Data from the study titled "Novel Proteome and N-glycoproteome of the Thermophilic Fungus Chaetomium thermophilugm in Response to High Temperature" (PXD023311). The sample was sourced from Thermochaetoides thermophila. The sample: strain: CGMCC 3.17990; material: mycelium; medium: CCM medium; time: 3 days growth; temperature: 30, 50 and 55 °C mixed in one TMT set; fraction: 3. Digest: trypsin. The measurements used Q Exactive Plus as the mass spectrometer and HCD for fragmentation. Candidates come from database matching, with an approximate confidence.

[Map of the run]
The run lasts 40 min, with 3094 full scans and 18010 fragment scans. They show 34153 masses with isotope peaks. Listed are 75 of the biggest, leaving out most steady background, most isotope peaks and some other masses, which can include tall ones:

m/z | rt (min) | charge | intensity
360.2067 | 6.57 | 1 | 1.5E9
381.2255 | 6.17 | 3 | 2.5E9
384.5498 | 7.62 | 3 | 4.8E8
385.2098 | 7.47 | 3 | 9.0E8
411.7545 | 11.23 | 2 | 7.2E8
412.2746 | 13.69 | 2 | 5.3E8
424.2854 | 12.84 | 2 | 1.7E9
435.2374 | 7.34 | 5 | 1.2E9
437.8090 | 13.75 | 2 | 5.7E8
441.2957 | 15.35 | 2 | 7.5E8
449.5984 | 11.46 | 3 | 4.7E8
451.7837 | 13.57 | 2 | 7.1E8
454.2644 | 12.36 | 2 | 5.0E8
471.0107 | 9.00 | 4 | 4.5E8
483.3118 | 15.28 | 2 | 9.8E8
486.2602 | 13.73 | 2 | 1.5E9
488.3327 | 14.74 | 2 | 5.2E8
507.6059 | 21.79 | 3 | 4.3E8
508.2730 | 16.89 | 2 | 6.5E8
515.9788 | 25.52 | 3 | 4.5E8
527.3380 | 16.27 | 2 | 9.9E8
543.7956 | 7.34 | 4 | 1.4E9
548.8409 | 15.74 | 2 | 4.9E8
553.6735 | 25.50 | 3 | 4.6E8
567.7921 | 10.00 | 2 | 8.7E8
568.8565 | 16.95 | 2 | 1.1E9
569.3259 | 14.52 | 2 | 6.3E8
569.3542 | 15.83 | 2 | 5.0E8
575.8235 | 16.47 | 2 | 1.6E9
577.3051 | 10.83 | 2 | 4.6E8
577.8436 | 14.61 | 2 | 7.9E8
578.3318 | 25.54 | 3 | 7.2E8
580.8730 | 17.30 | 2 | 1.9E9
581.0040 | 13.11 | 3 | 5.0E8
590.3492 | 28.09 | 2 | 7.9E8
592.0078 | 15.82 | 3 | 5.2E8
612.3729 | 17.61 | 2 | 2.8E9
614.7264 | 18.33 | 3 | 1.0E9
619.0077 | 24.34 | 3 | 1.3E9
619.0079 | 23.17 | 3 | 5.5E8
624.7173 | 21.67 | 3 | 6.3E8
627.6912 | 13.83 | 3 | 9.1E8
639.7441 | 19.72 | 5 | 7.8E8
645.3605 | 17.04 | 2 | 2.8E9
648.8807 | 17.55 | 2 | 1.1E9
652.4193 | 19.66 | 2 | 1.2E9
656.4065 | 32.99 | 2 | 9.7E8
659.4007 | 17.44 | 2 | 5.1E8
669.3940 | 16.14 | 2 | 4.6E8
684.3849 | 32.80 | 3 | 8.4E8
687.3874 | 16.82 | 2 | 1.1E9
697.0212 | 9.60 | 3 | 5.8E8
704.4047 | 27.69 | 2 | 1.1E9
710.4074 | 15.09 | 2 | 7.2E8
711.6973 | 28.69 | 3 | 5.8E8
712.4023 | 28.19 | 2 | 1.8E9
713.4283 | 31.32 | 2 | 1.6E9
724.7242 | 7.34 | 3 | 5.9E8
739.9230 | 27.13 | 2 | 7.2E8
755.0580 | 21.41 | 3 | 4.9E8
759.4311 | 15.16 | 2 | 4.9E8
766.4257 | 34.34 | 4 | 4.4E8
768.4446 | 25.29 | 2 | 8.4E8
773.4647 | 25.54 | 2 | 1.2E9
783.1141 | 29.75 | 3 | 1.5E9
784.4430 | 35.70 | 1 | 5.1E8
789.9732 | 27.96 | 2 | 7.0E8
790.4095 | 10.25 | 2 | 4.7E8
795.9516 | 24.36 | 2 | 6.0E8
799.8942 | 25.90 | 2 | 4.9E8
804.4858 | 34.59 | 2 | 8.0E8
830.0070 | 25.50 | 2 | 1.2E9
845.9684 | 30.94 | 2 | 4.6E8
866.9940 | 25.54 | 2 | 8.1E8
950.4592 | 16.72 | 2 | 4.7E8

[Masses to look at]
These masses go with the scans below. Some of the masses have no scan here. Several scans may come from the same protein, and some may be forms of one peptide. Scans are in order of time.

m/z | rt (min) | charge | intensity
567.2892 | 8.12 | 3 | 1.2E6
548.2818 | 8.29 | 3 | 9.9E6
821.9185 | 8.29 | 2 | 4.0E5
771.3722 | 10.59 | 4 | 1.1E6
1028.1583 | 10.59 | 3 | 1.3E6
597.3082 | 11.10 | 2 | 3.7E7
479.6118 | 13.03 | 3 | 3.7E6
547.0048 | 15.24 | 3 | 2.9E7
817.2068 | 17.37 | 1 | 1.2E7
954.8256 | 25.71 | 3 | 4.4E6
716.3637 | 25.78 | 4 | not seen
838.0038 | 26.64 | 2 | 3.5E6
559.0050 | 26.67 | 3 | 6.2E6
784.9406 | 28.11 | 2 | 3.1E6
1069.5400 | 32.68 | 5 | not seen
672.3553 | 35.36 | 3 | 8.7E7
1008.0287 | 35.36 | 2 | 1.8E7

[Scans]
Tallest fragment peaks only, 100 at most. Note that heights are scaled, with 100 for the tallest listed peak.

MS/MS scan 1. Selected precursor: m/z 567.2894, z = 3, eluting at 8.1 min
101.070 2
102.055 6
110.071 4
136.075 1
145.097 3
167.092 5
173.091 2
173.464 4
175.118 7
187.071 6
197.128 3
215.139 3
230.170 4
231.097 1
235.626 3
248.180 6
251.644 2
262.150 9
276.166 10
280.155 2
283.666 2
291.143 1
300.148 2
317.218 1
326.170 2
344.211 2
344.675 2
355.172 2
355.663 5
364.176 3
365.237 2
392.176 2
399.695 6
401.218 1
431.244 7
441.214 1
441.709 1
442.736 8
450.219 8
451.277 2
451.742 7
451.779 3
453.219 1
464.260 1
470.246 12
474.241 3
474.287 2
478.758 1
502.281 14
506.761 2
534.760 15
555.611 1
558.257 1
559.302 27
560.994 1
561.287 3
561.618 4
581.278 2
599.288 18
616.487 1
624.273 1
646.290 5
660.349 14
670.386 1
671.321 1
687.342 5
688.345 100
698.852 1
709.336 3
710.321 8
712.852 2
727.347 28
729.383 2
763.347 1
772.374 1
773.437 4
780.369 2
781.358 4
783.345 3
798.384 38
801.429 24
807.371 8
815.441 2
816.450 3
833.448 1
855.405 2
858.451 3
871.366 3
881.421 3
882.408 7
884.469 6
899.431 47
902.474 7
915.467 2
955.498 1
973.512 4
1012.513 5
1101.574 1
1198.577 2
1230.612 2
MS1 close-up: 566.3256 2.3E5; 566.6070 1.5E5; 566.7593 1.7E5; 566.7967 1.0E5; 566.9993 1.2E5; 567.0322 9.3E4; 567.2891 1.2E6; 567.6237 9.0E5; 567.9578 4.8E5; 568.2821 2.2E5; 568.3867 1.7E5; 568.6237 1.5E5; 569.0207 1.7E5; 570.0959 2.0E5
Possible identities:
1. [TMT6plex]-NSAGEITAQEH[Carbamidomethyl]TR (strong)
From: 3-hydroxyacyl-CoA dehydrogenase-like protein (CTHT_0034930, G0S6H4, Chaetomium thermophilum)
Ion assignments:
ion	m/z
imm Q	101.070
imm E	102.055
imm H	110.071
int. TA-CO	145.097
int. TA	173.091
y1	175.118
int. GE	187.071
int. IT-H2O	197.128
int. IT	215.139
intact tag	230.170
y3(2+)	235.626
y2	276.166
y4-H2O(2+)	291.143
y4(2+)	300.148
b1	344.211
y5-H2O(2+)	355.172
y5-NH3(2+)	355.663
y5(2+)	364.176
y6(2+)	399.695
b2	431.244
y7-H2O(2+)	441.214
y7-NH3(2+)	441.709
y7(2+)	450.219
y3-NH3	453.219
y3	470.246
a3	474.287
b3	502.281
y8(2+)	506.761
b4	559.302
parent-H2O(3+)	561.287
parent-NH3(3+)	561.618
y4-H2O	581.278
y4	599.288
a5	660.349
b5-NH3	671.321
b5	688.345
y5-H2O	709.336
y5-NH3	710.321
b11(2+)	712.852
y5	727.347
a6	773.437
y6-H2O	780.369
y6-NH3	781.358
y6	798.384
b6	801.429
y7-H2O	881.421
y7-NH3	882.408
b7-H2O	884.469
y7	899.431
b7	902.474
b8-H2O	955.498
b8	973.512
y8	1012.513
b9	1101.574
y10	1198.577
b10	1230.612

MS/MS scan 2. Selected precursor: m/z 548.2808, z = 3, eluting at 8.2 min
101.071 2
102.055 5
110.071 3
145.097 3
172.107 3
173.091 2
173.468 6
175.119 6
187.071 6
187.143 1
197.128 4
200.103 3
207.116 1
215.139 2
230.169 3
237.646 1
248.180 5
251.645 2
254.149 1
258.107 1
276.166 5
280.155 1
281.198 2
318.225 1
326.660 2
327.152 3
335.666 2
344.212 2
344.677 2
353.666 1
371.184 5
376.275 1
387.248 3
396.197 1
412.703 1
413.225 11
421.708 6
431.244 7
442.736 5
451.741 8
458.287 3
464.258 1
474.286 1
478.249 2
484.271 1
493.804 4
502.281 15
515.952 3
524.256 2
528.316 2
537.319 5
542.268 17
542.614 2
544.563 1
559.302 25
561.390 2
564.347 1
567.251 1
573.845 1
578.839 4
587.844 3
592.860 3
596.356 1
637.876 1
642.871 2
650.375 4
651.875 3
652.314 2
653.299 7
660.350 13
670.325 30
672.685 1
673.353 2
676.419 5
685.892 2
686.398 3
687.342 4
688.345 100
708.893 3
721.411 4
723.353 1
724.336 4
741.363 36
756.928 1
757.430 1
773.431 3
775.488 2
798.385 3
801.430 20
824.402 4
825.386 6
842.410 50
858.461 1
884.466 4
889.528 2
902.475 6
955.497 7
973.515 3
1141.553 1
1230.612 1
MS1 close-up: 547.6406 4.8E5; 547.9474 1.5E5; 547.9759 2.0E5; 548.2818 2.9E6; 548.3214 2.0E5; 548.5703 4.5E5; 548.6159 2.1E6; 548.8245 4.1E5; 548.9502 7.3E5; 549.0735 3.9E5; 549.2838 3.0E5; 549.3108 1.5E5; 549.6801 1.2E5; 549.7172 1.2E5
Relative to scan 1, the neutral mass is about 57.03 Da lighter. Recurring here: scan 1's b4, b5, b6, b7, b8, b10, y1 and y2. Shifted by that mass, divided by the ion's charge: that scan's y3 to 413.225, y3(2+) to 207.116, y4 to 542.268, y5 to 670.325, y5(2+) to 335.666.
Possible identities:
1. [TMT6plex]-NSAGEITAQEHTR (very strong)
From: 3-hydroxyacyl-CoA dehydrogenase-like protein (CTHT_0034930, G0S6H4, Chaetomium thermophilum)
Ion assignments:
ion	m/z
imm Q	101.071
imm E	102.055
imm H	110.071
int. TA-CO	145.097
int. AQ-CO	172.107
int. TA	173.091
y1	175.119
int. GE	187.071
int. IT-CO	187.143
int. IT-H2O	197.128
int. AQ	200.103
y3(2+)	207.116
int. IT	215.139
intact tag	230.169
int. QE	258.107
y2	276.166
y5-H2O(2+)	326.660
y5-NH3(2+)	327.152
y5(2+)	335.666
b1	344.212
y6(2+)	371.184
y3-NH3	396.197
y7-H2O(2+)	412.703
y3	413.225
y7(2+)	421.708
b2	431.244
a3	474.286
y8(2+)	478.249
b3-H2O	484.271
b3	502.281
y4-H2O	524.256
y4	542.268
b4	559.302
y5-H2O	652.314
y5-NH3	653.299
a5	660.350
y5	670.325
b5	688.345
y6-H2O	723.353
y6-NH3	724.336
y6	741.363
a6	773.431
b6	801.430
y7-H2O	824.402
y7-NH3	825.386
y7	842.410
b7-H2O	884.466
b7	902.475
y8	955.497
b8	973.515
y10	1141.553
b10	1230.612

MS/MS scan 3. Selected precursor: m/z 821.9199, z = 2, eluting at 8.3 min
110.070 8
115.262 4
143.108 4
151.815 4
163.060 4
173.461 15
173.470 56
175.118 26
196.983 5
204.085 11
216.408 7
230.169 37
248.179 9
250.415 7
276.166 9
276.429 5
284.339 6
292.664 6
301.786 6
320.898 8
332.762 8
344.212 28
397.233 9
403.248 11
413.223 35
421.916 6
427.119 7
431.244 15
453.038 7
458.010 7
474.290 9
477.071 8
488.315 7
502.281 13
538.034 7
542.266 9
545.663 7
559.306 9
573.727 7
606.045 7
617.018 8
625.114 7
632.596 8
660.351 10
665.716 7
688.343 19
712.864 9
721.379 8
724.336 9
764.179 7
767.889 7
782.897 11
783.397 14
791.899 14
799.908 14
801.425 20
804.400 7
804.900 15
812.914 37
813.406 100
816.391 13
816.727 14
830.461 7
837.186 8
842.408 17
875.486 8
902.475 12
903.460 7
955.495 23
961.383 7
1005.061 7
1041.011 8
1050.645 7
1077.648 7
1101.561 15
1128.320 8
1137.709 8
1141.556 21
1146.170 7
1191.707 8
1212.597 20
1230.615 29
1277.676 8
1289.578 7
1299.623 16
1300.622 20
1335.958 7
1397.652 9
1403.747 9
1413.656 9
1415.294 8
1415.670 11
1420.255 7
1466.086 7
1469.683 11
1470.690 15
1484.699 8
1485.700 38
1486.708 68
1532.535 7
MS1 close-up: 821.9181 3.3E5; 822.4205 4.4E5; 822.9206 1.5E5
The same neutral mass as scan 2, in a different charge state and at about the same time. Recurring here: scan 2's b10, y1, y2, y3, y4, y7, y8 and y10.
Possible identities:
1. [TMT6plex]-NSAGEITAQEHTR (very strong)
From: 3-hydroxyacyl-CoA dehydrogenase-like protein (CTHT_0034930, G0S6H4, Chaetomium thermophilum)
Ion assignments:
ion	m/z
imm H	110.070
y1	175.118
intact tag	230.169
y2	276.166
b1	344.212
a2	403.248
y3	413.223
b2	431.244
a3	474.290
b3	502.281
y4	542.266
b4	559.306
a5	660.351
b5	688.343
y6-NH3	724.336
b6	801.425
parent-H2O(2+)	812.914
parent-NH3(2+)	813.406
y7	842.408
b7	902.475
y8	955.495
b9	1101.561
y10	1141.556
y11	1212.597
b10	1230.615
y12	1299.623
y12 13C	1300.622

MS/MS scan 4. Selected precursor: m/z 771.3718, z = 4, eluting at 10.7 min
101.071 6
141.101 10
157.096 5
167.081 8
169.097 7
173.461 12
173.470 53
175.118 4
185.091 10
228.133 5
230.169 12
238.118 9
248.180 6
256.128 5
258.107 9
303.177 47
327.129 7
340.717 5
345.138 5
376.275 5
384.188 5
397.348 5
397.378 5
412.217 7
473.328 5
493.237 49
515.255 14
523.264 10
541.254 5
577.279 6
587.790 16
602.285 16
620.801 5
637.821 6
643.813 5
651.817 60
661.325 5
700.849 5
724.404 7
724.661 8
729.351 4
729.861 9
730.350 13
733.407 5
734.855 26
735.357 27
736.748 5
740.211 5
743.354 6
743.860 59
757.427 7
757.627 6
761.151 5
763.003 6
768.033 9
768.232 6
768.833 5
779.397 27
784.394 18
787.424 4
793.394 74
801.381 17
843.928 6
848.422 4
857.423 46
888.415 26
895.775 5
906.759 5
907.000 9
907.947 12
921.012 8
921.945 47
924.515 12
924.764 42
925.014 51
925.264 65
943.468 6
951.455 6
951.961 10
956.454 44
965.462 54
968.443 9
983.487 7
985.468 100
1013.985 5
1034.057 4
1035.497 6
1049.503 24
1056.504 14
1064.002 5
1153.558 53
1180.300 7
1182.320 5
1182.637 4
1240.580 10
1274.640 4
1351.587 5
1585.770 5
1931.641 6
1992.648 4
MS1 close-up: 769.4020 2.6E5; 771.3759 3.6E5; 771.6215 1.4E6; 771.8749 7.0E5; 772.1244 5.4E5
Possible identities:
1. [TMT6plex]-MQSRPESEQPSVQESPAPSAQSPDQR (very strong)
From: C2H2-type domain-containing protein (CTHT_0041460, G0SA95, Chaetomium thermophilum)
Ion assignments:
ion	m/z
imm Q	101.071
int. PA-CO	141.101
int. PS-CO	157.096
int. PS-H2O	167.081
int. PA	169.097
y1	175.118
int. PS	185.091
int. VQ	228.133
intact tag	230.169
int. SPA-H2O	238.118
int. SPA	256.128
int. EQ	258.107
y2	303.177
int. SEQ-H2O	327.129
int. SEQ	345.138
int. PSAQ	384.188
int. QPSV	412.217
y9(2+)	493.237
y4	515.255
b7(2+)	523.264
y11(2+)	577.279
b8(2+)	587.790
y5	602.285
y12(2+)	620.801
b9(2+)	651.817
y6	730.350
b11-H2O(2+)	734.855
b11-H2O(2+) 13C	735.357
b11(2+)	743.860
b12-H2O(2+)	784.394
b12(2+)	793.394
y7	801.381
b13-H2O(2+)	848.422
b13(2+)	857.423
y8	888.415
b14(2+)	921.945
b15-H2O(2+)	956.454
b15(2+)	965.462
y9-NH3	968.443
y9	985.468
b16(2+)	1013.985
b17(2+)	1049.503
y10	1056.504
y11	1153.558
y12	1240.580
b12	1585.770

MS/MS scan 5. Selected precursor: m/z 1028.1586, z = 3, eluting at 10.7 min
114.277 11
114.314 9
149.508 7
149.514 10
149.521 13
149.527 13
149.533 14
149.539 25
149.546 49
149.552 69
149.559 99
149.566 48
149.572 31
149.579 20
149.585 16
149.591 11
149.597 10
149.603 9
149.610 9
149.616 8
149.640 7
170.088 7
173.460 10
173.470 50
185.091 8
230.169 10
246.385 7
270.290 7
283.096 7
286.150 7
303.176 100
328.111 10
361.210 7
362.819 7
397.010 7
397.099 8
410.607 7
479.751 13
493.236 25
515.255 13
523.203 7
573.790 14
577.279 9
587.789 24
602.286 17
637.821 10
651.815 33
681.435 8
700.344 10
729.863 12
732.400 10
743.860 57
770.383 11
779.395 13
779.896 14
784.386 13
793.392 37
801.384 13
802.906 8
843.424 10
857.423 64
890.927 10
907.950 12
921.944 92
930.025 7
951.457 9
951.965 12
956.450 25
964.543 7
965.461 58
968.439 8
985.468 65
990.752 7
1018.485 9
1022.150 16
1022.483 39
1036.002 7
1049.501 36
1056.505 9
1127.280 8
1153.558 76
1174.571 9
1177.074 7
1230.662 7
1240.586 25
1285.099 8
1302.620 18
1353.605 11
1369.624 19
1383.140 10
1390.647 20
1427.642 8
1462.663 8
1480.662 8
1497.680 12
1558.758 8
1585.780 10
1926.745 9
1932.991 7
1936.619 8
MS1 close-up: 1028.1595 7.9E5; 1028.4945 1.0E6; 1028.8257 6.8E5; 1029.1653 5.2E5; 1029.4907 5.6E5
The same neutral mass as scan 4, at another charge and at about the same time. Recurring here: scan 4's y5, y7, y9, y9(2+), y10, y11, y11(2+) and y12.
Possible identities:
1. [TMT6plex]-MQSRPESEQPSVQESPAPSAQSPDQR (very strong)
From: C2H2-type domain-containing protein (CTHT_0041460, G0SA95, Chaetomium thermophilum)
Ion assignments:
ion	m/z
int. PS	185.091
intact tag	230.169
y2-NH3	286.150
y2	303.176
b1	361.210
b6(2+)	479.751
y9(2+)	493.236
y4	515.255
y11(2+)	577.279
b8(2+)	587.789
y5	602.286
b9(2+)	651.815
b10(2+)	700.344
b4	732.400
b11(2+)	743.860
b12-H2O(2+)	784.386
b12(2+)	793.392
y7	801.384
b13(2+)	857.423
y17(2+)	890.927
b14(2+)	921.944
b15-H2O(2+)	956.450
b15(2+)	965.461
y9-NH3	968.439
y9	985.468
parent-H2O(3+)	1022.150
parent-NH3(3+)	1022.483
b17(2+)	1049.501
y10	1056.505
y11	1153.558
b8	1174.571
b20(2+)	1177.074
y12	1240.586
b9	1302.620
y13	1369.624
b24(2+)	1390.647
y14-NH3	1480.662
y14	1497.680
b12	1585.780

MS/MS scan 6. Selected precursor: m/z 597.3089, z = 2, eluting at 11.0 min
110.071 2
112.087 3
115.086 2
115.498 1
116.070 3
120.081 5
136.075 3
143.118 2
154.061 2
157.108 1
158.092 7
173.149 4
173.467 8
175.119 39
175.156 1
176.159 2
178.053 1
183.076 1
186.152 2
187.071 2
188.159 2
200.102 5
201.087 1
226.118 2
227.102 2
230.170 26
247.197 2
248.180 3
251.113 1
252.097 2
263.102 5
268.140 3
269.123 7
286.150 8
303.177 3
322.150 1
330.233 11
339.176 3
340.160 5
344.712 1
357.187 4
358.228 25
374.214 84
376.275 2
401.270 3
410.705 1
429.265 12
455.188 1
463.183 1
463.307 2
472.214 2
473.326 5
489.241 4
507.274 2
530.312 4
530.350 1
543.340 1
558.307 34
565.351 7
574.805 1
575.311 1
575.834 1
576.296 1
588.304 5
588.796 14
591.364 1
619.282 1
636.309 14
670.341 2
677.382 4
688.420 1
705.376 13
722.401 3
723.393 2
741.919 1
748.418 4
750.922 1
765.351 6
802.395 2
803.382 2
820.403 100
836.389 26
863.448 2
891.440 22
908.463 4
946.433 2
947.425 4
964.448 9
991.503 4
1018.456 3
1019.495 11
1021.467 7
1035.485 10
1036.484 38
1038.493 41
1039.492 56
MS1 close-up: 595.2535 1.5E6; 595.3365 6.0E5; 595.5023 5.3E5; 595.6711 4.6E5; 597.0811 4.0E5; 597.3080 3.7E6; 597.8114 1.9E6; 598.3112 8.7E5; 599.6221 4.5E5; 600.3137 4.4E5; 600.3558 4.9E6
Possible identities:
1. [TMT6plex]-QAEFDAQR (very strong)
From: Cytochrome c oxidase assembly-like protein (CTHT_0045520, G0S9E1, Chaetomium thermophilum)
Ion assignments:
ion	m/z
imm R-NH3	112.087
imm F	120.081
y1-H2O	157.108
y1-NH3	158.092
y1	175.119
int. AE-H2O	183.076
int. DA	187.071
int. AQ	200.102
int. AE	201.087
intact tag	230.170
int. FD	263.102
y2-NH3	286.150
y2	303.177
a1	330.233
y3-NH3	357.187
b1	358.228
y3	374.214
a2	401.270
b2	429.265
int. AEFD	463.183
y4-NH3	472.214
y4	489.241
a3	530.312
b3	558.307
parent-H2O(2+)	588.304
parent-NH3(2+)	588.796
y5-NH3	619.282
y5	636.309
a4	677.382
b4	705.376
y6	765.351
b5-H2O	802.395
b5-NH3	803.382
b5	820.403
y7	836.389
a6	863.448
b6	891.440
a7	991.503
b7	1019.495

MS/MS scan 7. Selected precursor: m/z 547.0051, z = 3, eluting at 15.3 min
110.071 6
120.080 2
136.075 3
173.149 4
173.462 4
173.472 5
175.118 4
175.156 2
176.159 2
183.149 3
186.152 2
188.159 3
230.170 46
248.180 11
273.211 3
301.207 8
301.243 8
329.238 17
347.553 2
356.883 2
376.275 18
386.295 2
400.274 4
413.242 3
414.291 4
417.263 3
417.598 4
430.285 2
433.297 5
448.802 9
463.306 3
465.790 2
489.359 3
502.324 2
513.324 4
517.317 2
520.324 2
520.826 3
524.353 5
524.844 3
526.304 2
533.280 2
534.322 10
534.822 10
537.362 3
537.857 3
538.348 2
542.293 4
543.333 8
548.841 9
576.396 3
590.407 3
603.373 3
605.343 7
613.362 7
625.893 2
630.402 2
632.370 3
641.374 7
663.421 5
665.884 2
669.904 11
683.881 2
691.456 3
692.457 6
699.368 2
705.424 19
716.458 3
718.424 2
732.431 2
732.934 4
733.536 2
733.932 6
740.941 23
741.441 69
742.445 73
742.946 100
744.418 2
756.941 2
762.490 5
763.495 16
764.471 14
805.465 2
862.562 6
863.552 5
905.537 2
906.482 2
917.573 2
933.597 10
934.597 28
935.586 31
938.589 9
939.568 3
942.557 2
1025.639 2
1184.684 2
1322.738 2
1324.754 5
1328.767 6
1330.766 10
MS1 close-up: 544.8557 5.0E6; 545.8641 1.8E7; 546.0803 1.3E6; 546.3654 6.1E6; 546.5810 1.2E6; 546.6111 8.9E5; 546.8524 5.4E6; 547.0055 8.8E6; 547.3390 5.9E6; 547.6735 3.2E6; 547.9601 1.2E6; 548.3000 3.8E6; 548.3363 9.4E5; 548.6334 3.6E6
Possible identities:
1. [TMT6plex]-ALEAEYK[TMT6plex]K[TMT6plex] (strong)
From: Cytochrome c oxidase assembly-like protein (CTHT_0045520, G0S9E1, Chaetomium thermophilum)
Ion assignments:
ion	m/z
imm Y	136.075
intact tag	230.170
a1	273.211
b1	301.207
y1	376.275
a2	386.295
b2	414.291
y3(2+)	448.802
y4(2+)	513.324
b3	543.333
y5(2+)	548.841
y6(2+)	613.362
b7(2+)	632.370
y7(2+)	669.904
y2	733.536
b6	906.482
y4	1025.639

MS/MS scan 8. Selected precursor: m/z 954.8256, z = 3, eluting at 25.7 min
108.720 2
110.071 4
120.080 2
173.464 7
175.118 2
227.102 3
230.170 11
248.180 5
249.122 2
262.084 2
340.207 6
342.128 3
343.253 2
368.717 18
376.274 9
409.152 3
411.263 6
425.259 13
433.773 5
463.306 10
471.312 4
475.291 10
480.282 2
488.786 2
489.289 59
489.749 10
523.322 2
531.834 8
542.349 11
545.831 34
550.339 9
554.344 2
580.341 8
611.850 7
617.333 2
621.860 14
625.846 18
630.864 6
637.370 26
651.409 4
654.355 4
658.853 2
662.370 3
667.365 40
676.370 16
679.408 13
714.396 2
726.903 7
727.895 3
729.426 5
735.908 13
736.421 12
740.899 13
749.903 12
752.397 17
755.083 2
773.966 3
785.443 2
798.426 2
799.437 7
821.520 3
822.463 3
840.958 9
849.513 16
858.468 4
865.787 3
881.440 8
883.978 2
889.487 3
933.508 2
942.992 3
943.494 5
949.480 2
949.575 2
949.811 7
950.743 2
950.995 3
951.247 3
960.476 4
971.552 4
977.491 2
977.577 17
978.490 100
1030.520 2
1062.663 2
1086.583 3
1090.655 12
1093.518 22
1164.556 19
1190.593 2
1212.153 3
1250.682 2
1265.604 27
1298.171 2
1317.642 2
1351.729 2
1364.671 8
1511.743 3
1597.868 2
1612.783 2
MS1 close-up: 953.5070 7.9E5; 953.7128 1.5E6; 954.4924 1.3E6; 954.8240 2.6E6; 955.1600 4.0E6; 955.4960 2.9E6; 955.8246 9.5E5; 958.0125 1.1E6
Possible identities:
1. [TMT6plex]-LGAAHGLQIC[Carbamidomethyl]TFVTADPEDSSSK[TMT6plex] (very strong)
From: Putative FAD binding protein (CTHT_0003860, G0RZR1, Chaetomium thermophilum)
Ion assignments:
ion	m/z
imm H	110.071
imm F	120.080
int. PE	227.102
intact tag	230.170
int. TF	249.122
int. C[Carbamidomethyl]T	262.084
b5(2+)	340.207
int. DPE	342.128
b1	343.253
b6(2+)	368.717
y1	376.274
int. C[Carbamidomethyl]TF	409.152
b7(2+)	425.259
y2	463.306
b3	471.312
b8-H2O(2+)	480.282
b8(2+)	489.289
y7(2+)	489.749
b4	542.349
b9(2+)	545.831
y3	550.339
b10-NH3(2+)	617.333
b10(2+)	625.846
y4	637.370
a5	651.409
b11-H2O(2+)	667.365
b11(2+)	676.370
b5	679.408
b6	736.421
b12-H2O(2+)	740.899
b12(2+)	749.903
y5	752.397
b13(2+)	799.437
a7	821.520
b14-H2O(2+)	840.958
b7	849.513
y6	881.440
b16(2+)	942.992
b16(2+) 13C	943.494
a8	949.575
y7-H2O	960.476
b8	977.577
y7	978.490
a9	1062.663
b9	1090.655
y8	1093.518
y9	1164.556
b10	1250.682
y10	1265.604
b11	1351.729
y11	1364.671
y12	1511.743
b13	1597.868
y13	1612.783

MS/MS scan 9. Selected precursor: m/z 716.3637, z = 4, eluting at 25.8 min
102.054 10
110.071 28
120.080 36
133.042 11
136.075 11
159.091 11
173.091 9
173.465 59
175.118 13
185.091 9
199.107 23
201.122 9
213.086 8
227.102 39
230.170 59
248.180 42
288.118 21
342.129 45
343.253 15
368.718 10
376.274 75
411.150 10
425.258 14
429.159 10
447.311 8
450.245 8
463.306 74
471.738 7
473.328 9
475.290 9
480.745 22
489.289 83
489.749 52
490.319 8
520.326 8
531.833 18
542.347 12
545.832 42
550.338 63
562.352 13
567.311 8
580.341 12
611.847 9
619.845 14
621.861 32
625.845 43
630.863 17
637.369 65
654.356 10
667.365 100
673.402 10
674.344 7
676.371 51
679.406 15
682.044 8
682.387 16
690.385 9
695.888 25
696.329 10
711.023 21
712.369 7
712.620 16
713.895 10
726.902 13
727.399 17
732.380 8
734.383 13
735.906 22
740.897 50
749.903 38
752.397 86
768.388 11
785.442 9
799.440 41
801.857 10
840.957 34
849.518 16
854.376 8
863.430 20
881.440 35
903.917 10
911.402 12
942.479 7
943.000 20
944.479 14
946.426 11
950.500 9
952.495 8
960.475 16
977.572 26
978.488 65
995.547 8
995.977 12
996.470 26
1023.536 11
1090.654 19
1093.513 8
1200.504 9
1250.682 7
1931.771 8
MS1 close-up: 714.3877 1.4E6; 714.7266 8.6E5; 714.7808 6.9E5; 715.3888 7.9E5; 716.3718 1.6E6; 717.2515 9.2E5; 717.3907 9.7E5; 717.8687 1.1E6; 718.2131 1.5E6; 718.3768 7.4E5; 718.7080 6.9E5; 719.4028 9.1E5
Same neutral mass as scan 8, in a different charge state and at about the same time. The peaks in common include scan 8's y2, y3, y4, y5, y6, y7, y7(2+) and y8.
Possible identities:
1. [TMT6plex]-LGAAHGLQIC[Carbamidomethyl]TFVTADPEDSSSK[TMT6plex] (strong)
From: Putative FAD binding protein (CTHT_0003860, G0RZR1, Chaetomium thermophilum)
Ion assignments:
ion	m/z
imm E	102.054
imm H	110.071
imm F	120.080
imm C(cam)	133.042
int. TA	173.091
int. DP-CO	185.091
int. PE-CO	199.107
int. VT	201.122
int. DP	213.086
int. PE	227.102
intact tag	230.170
int. TAD	288.118
int. DPE	342.129
b1	343.253
b6(2+)	368.718
y1	376.274
b7(2+)	425.258
int. PEDS	429.159
y2	463.306
y7-H2O(2+)	480.745
b8(2+)	489.289
y7(2+)	489.749
b4	542.347
b9(2+)	545.832
y3	550.338
b10(2+)	625.845
y4	637.369
b11-H2O(2+)	667.365
b11(2+)	676.371
b5	679.406
y5-H2O	734.383
b12-H2O(2+)	740.897
b12(2+)	749.903
y5	752.397
b13(2+)	799.440
b14-H2O(2+)	840.957
b7	849.518
y6-H2O	863.430
y6	881.440
b16(2+)	943.000
y7-H2O	960.475
b8	977.572
y7	978.488
b9	1090.654
y8	1093.513
b10	1250.682

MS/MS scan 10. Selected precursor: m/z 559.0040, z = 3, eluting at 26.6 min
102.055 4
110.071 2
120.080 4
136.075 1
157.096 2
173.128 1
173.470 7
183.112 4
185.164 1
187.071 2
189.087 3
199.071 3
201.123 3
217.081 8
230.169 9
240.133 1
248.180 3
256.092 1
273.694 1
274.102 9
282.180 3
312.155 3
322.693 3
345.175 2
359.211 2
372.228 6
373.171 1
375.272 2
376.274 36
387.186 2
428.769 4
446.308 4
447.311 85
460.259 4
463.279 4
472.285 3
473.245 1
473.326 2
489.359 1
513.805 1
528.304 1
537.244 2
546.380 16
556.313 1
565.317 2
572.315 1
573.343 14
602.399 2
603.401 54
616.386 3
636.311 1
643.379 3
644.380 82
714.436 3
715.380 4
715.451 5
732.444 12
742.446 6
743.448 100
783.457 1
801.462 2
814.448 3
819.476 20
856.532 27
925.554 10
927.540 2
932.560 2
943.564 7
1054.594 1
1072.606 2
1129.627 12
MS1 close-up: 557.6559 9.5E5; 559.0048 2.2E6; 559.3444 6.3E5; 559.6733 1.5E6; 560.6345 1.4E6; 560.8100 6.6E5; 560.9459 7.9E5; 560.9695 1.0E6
Possible identities:
1. [TMT6plex]-ETLAVLSEGVAK[TMT6plex] (very strong)
From: 3-hydroxyacyl-CoA dehydrogenase-like protein (CTHT_0034930, G0S6H4, Chaetomium thermophilum)
Ion assignments:
ion	m/z
imm E	102.055
int. GV	157.096
int. LS-CO	173.128
int. LS-H2O	183.112
int. EG	187.071
int. SE-CO	189.087
int. SE-H2O	199.071
int. LS	201.123
int. SE	217.081
intact tag	230.169
int. SEG-H2O	256.092
y3(2+)	273.694
int. SEG	274.102
b1	359.211
int. SEGV	373.171
y1	376.274
int. LSEG	387.186
y2	447.311
b2	460.259
y3	546.380
b3	573.343
y4	603.401
a4	616.386
b4	644.380
y5-H2O	714.436
a5	715.451
y5	732.444
b5	743.448
y6-H2O	801.462
y6	819.476
b6	856.532
b7-H2O	925.554
y7	932.560
b7	943.564
b8-H2O	1054.594
b8	1072.606
b9	1129.627

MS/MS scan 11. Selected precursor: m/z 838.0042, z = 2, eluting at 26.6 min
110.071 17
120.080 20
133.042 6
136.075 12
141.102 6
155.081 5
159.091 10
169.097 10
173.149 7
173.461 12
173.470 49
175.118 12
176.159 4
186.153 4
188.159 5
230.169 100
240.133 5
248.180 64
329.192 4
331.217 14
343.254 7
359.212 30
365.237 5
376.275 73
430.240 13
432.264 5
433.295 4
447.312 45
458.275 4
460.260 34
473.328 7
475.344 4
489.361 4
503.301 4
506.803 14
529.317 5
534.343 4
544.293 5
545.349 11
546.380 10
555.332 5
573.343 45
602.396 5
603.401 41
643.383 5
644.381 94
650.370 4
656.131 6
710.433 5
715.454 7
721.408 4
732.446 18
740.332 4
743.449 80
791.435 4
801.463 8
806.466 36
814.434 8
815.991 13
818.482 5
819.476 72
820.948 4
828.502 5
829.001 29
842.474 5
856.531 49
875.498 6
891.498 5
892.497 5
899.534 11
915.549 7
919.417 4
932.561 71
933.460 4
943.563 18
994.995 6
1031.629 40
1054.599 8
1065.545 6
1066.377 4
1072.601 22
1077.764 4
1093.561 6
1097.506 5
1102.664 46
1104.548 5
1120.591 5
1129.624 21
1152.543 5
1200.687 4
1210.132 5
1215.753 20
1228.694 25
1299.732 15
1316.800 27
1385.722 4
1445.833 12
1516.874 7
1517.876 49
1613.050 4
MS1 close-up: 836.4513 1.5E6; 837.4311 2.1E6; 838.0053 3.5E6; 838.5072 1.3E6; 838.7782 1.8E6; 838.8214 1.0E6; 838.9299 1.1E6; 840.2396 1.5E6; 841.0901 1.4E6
The same neutral mass as scan 10, in a different charge state and at about the same time. Shared peaks include that scan's b9, y1, y2, y3, y4, y5, y6 and y7.
Possible identities:
1. [TMT6plex]-ETLAVLSEGVAK[TMT6plex] (very strong)
From: 3-hydroxyacyl-CoA dehydrogenase-like protein (CTHT_0034930, G0S6H4, Chaetomium thermophilum)
Ion assignments:
ion	m/z
intact tag	230.169
a1	331.217
b1	359.212
y1	376.275
a2	432.264
y2	447.312
b2	460.260
a3	545.349
y3	546.380
b3-H2O	555.332
b3	573.343
y4	603.401
b4	644.381
a5	715.454
y5	732.446
b5	743.449
y6-H2O	801.463
y6	819.476
parent-H2O(2+)	829.001
b6	856.531
y7	932.561
b7	943.563
y8	1031.629
b8-H2O	1054.599
b8	1072.601
y9	1102.664
b9	1129.624
y10	1215.753
b10	1228.694
b11	1299.732
y11	1316.800

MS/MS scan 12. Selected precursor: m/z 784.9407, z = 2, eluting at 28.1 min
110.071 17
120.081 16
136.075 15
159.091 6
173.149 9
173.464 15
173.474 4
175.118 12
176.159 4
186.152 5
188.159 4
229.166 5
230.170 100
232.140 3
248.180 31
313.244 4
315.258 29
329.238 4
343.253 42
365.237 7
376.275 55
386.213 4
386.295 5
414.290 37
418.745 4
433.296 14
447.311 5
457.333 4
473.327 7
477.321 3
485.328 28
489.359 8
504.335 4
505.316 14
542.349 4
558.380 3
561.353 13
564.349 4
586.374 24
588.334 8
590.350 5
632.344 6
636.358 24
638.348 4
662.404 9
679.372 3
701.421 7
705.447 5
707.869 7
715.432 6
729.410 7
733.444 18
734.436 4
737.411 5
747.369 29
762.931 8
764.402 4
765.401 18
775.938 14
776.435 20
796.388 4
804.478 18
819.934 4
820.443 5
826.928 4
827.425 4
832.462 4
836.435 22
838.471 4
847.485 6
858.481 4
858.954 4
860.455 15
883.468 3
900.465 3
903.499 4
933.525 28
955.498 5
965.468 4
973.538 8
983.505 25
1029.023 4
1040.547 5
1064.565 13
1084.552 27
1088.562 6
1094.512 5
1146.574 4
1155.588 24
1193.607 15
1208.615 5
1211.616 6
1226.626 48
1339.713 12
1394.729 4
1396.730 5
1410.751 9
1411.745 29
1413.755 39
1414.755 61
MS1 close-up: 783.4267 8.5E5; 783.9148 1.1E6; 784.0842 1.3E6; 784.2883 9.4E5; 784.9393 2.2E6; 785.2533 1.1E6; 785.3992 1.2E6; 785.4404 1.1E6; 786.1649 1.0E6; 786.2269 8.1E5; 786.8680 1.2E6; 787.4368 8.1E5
Possible identities:
1. [TMT6plex]-IAATFAEMEK[TMT6plex] (very strong)
From: P-type Cu(+) transporter (CTHT_0059110, G0SD65, Chaetomium thermophilum)
Ion assignments:
ion	m/z
imm F	120.081
intact tag	230.170
a1	315.258
b1	343.253
y1	376.275
a2	386.295
b2	414.290
a3	457.333
b3	485.328
y2	505.316
a4	558.380
b4	586.374
y3	636.358
a5	705.447
b5-H2O	715.432
b5	733.444
y4	765.401
parent-H2O(2+)	775.938
parent-H2O(2+) 13C	776.435
b6	804.478
y5	836.435
b7	933.525
y6	983.505
b8	1064.565
y7	1084.552
y8	1155.588
b9	1193.607
y9-H2O	1208.615
y9	1226.626

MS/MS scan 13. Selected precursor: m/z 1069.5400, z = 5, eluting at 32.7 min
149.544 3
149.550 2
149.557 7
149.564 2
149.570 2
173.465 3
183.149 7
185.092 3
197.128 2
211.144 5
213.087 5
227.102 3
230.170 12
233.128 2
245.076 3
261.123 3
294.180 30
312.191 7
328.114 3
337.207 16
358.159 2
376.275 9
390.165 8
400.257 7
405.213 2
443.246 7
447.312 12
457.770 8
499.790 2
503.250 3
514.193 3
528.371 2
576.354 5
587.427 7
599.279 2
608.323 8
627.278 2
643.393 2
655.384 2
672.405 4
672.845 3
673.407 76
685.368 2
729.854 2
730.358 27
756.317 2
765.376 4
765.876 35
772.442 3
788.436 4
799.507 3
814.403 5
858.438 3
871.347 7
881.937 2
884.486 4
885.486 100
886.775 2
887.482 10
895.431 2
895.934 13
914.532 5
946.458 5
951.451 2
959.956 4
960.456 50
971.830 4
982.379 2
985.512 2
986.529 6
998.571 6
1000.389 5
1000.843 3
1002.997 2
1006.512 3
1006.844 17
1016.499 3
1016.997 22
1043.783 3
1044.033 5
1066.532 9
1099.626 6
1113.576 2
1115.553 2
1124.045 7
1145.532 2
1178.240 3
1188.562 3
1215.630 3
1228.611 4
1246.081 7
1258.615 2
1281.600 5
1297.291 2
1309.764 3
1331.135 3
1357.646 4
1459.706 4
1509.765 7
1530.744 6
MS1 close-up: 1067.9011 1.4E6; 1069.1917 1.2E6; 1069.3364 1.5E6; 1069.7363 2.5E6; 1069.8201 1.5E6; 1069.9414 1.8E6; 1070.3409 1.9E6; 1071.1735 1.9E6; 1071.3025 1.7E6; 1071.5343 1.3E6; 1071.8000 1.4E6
Possible identities: no reliable match

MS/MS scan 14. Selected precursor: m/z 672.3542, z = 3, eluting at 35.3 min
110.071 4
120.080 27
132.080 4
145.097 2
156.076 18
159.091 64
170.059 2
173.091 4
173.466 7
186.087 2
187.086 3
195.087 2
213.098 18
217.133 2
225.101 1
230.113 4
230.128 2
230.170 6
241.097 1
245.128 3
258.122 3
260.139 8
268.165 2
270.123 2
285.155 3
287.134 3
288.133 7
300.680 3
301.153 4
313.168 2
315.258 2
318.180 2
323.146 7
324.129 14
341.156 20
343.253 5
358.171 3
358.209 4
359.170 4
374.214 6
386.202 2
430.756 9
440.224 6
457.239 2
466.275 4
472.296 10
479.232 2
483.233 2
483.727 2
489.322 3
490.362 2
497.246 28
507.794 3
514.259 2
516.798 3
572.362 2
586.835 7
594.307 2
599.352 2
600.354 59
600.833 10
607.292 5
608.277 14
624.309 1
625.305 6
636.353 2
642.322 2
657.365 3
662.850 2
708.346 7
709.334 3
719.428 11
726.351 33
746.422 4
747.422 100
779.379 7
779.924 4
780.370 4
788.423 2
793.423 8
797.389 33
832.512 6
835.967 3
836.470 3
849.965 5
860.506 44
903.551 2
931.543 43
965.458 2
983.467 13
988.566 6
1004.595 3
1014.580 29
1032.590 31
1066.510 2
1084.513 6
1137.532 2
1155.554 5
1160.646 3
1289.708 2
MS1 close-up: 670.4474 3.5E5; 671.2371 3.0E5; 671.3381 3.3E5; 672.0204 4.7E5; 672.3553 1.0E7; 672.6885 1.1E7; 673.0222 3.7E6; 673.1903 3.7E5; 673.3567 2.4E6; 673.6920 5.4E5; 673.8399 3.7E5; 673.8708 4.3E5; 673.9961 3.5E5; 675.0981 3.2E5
Possible identities:
1. [TMT6plex]-IEQFLATWATQGVQGH (very strong)
From: Kynureninase (BNA5, G0S6V5, Chaetomium thermophilum)
Ion assignments:
ion	m/z
imm H	110.071
imm F	120.080
int. AT-CO	145.097
y1	156.076
imm W	159.091
int. AT	173.091
int. QG	186.087
y2-H2O	195.087
y2	213.098
int. TQ	230.113
int. WA-CO	230.128
intact tag	230.170
int. WA	258.122
int. TW-CO	260.139
int. TW-H2O	270.123
int. QGV	285.155
int. TQG	287.134
int. TW	288.133
a1	315.258
y3-H2O	323.146
y3-NH3	324.129
y3	341.156
b1	343.253
int. ATQG	358.171
int. ATW	359.170
int. TQGV	386.202
y4	440.224
b2	472.296
y9-H2O(2+)	483.233
y9-NH3(2+)	483.727
y5	497.246
a3	572.362
b3	600.354
y6-NH3	608.277
y6	625.305
a4	719.428
y7	726.351
b4	747.422
y8-H2O	779.379
y8	797.389
a5	832.512
b5	860.506
a6	903.551
b6	931.543
y9-H2O	965.458
y9	983.467
a7	1004.595
b7-H2O	1014.580
b7	1032.590
y10-H2O	1066.510
y10	1084.513
y11-H2O	1137.532
y11	1155.554
b9	1289.708

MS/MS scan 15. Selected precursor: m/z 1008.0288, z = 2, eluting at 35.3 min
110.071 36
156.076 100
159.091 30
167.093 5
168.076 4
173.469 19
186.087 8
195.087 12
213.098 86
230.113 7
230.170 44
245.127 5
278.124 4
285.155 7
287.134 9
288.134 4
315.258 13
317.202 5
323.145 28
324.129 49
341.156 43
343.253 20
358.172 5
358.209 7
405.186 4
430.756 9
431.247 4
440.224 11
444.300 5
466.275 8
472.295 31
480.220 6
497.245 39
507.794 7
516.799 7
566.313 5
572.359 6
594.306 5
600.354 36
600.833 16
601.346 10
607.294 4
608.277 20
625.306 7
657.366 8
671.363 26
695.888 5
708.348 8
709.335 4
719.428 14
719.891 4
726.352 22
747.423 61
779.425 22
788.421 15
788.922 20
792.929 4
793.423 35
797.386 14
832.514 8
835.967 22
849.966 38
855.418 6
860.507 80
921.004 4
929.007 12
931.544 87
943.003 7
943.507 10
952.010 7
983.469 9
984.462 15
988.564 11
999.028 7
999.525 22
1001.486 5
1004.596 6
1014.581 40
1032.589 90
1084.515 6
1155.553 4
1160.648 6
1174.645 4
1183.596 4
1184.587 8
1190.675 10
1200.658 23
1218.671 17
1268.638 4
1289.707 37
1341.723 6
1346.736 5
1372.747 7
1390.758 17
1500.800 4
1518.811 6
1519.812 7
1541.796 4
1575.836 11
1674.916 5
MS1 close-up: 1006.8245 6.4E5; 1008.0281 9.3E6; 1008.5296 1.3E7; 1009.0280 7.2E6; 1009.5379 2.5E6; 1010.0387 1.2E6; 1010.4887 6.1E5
Same neutral mass as scan 14, at another charge and at about the same time. Shared peaks include scan 14's y4, y5, y6, y7, y8, y9, y10 and y11.
Possible identities:
1. [TMT6plex]-IEQFLATWATQGVQGH (very strong)
From: Kynureninase (BNA5, G0S6V5, Chaetomium thermophilum)
Ion assignments:
ion	m/z
imm H	110.071
y1	156.076
imm W	159.091
int. QG	186.087
y2-H2O	195.087
y2	213.098
int. TQ	230.113
intact tag	230.170
int. QGV	285.155
int. TQG	287.134
int. TW	288.134
a1	315.258
y3-H2O	323.145
y3-NH3	324.129
y3	341.156
b1	343.253
int. ATQG	358.172
y4	440.224
a2	444.300
b2	472.295
y5-NH3	480.220
y5	497.245
a3	572.359
b3	600.354
y6-NH3	608.277
y6	625.306
a4	719.428
y7	726.352
b4	747.423
y8	797.386
a5	832.514
b5	860.507
b6	931.544
y9	983.469
parent-H2O(2+)	999.028
parent-NH3(2+)	999.525
a7	1004.596
b7-H2O	1014.581
b7	1032.589
y10	1084.515
y11	1155.553
a8	1190.675
b8-H2O	1200.658
b8	1218.671
y12	1268.638
b9	1289.707
b10-H2O	1372.747
b10	1390.758
b11-H2O	1500.800
b11	1518.811
b11 13C	1519.812
b12	1575.836
b13	1674.916

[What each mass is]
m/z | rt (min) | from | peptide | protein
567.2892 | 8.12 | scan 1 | [TMT6plex]-NSAGEITAQEH[Carbamidomethyl]TR | 3-hydroxyacyl-CoA dehydrogenase-like protein (G0S6H4)
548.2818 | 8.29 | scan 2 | [TMT6plex]-NSAGEITAQEHTR | 3-hydroxyacyl-CoA dehydrogenase-like protein (G0S6H4)
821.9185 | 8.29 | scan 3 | [TMT6plex]-NSAGEITAQEHTR | 3-hydroxyacyl-CoA dehydrogenase-like protein (G0S6H4)
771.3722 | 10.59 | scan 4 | [TMT6plex]-MQSRPESEQPSVQESPAPSAQSPDQR | C2H2-type domain-containing protein (G0SA95)
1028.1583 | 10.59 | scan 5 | [TMT6plex]-MQSRPESEQPSVQESPAPSAQSPDQR | C2H2-type domain-containing protein (G0SA95)
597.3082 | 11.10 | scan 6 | [TMT6plex]-QAEFDAQR | Cytochrome c oxidase assembly-like protein (G0S9E1)
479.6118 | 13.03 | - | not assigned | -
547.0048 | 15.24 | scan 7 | [TMT6plex]-ALEAEYK[TMT6plex]K[TMT6plex] | Cytochrome c oxidase assembly-like protein (G0S9E1)
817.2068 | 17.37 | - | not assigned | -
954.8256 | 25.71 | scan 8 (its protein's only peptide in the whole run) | [TMT6plex]-LGAAHGLQIC[Carbamidomethyl]TFVTADPEDSSSK[TMT6plex] | Putative FAD binding protein (G0RZR1) (rests on one peptide)
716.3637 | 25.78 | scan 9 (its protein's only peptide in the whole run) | [TMT6plex]-LGAAHGLQIC[Carbamidomethyl]TFVTADPEDSSSK[TMT6plex] | Putative FAD binding protein (G0RZR1) (rests on one peptide)
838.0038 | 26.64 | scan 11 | [TMT6plex]-ETLAVLSEGVAK[TMT6plex] | 3-hydroxyacyl-CoA dehydrogenase-like protein (G0S6H4)
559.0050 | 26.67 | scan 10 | [TMT6plex]-ETLAVLSEGVAK[TMT6plex] | 3-hydroxyacyl-CoA dehydrogenase-like protein (G0S6H4)
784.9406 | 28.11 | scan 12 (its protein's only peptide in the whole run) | [TMT6plex]-IAATFAEMEK[TMT6plex] | P-type Cu(+) transporter (G0SD65) (rests on one peptide)
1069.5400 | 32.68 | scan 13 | not assigned | -
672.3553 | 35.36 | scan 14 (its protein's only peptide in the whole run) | [TMT6plex]-IEQFLATWATQGVQGH | BNA5 (rests on one peptide)
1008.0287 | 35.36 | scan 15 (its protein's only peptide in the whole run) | [TMT6plex]-IEQFLATWATQGVQGH | BNA5 (rests on one peptide)

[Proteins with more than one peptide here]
- Scans 1, 2, 3, 10 and 11: 2 peptides of 3-hydroxyacyl-CoA dehydrogenase-like protein (CTHT_0034930, G0S6H4, Chaetomium thermophilum). These scans cover residues 175-187 and 309-320 of its 418 residues.
- Scans 6 and 7: 2 peptides of Cytochrome c oxidase assembly-like protein (CTHT_0045520, G0S9E1, Chaetomium thermophilum). These scans cover residues 53-68 of its 99 residues.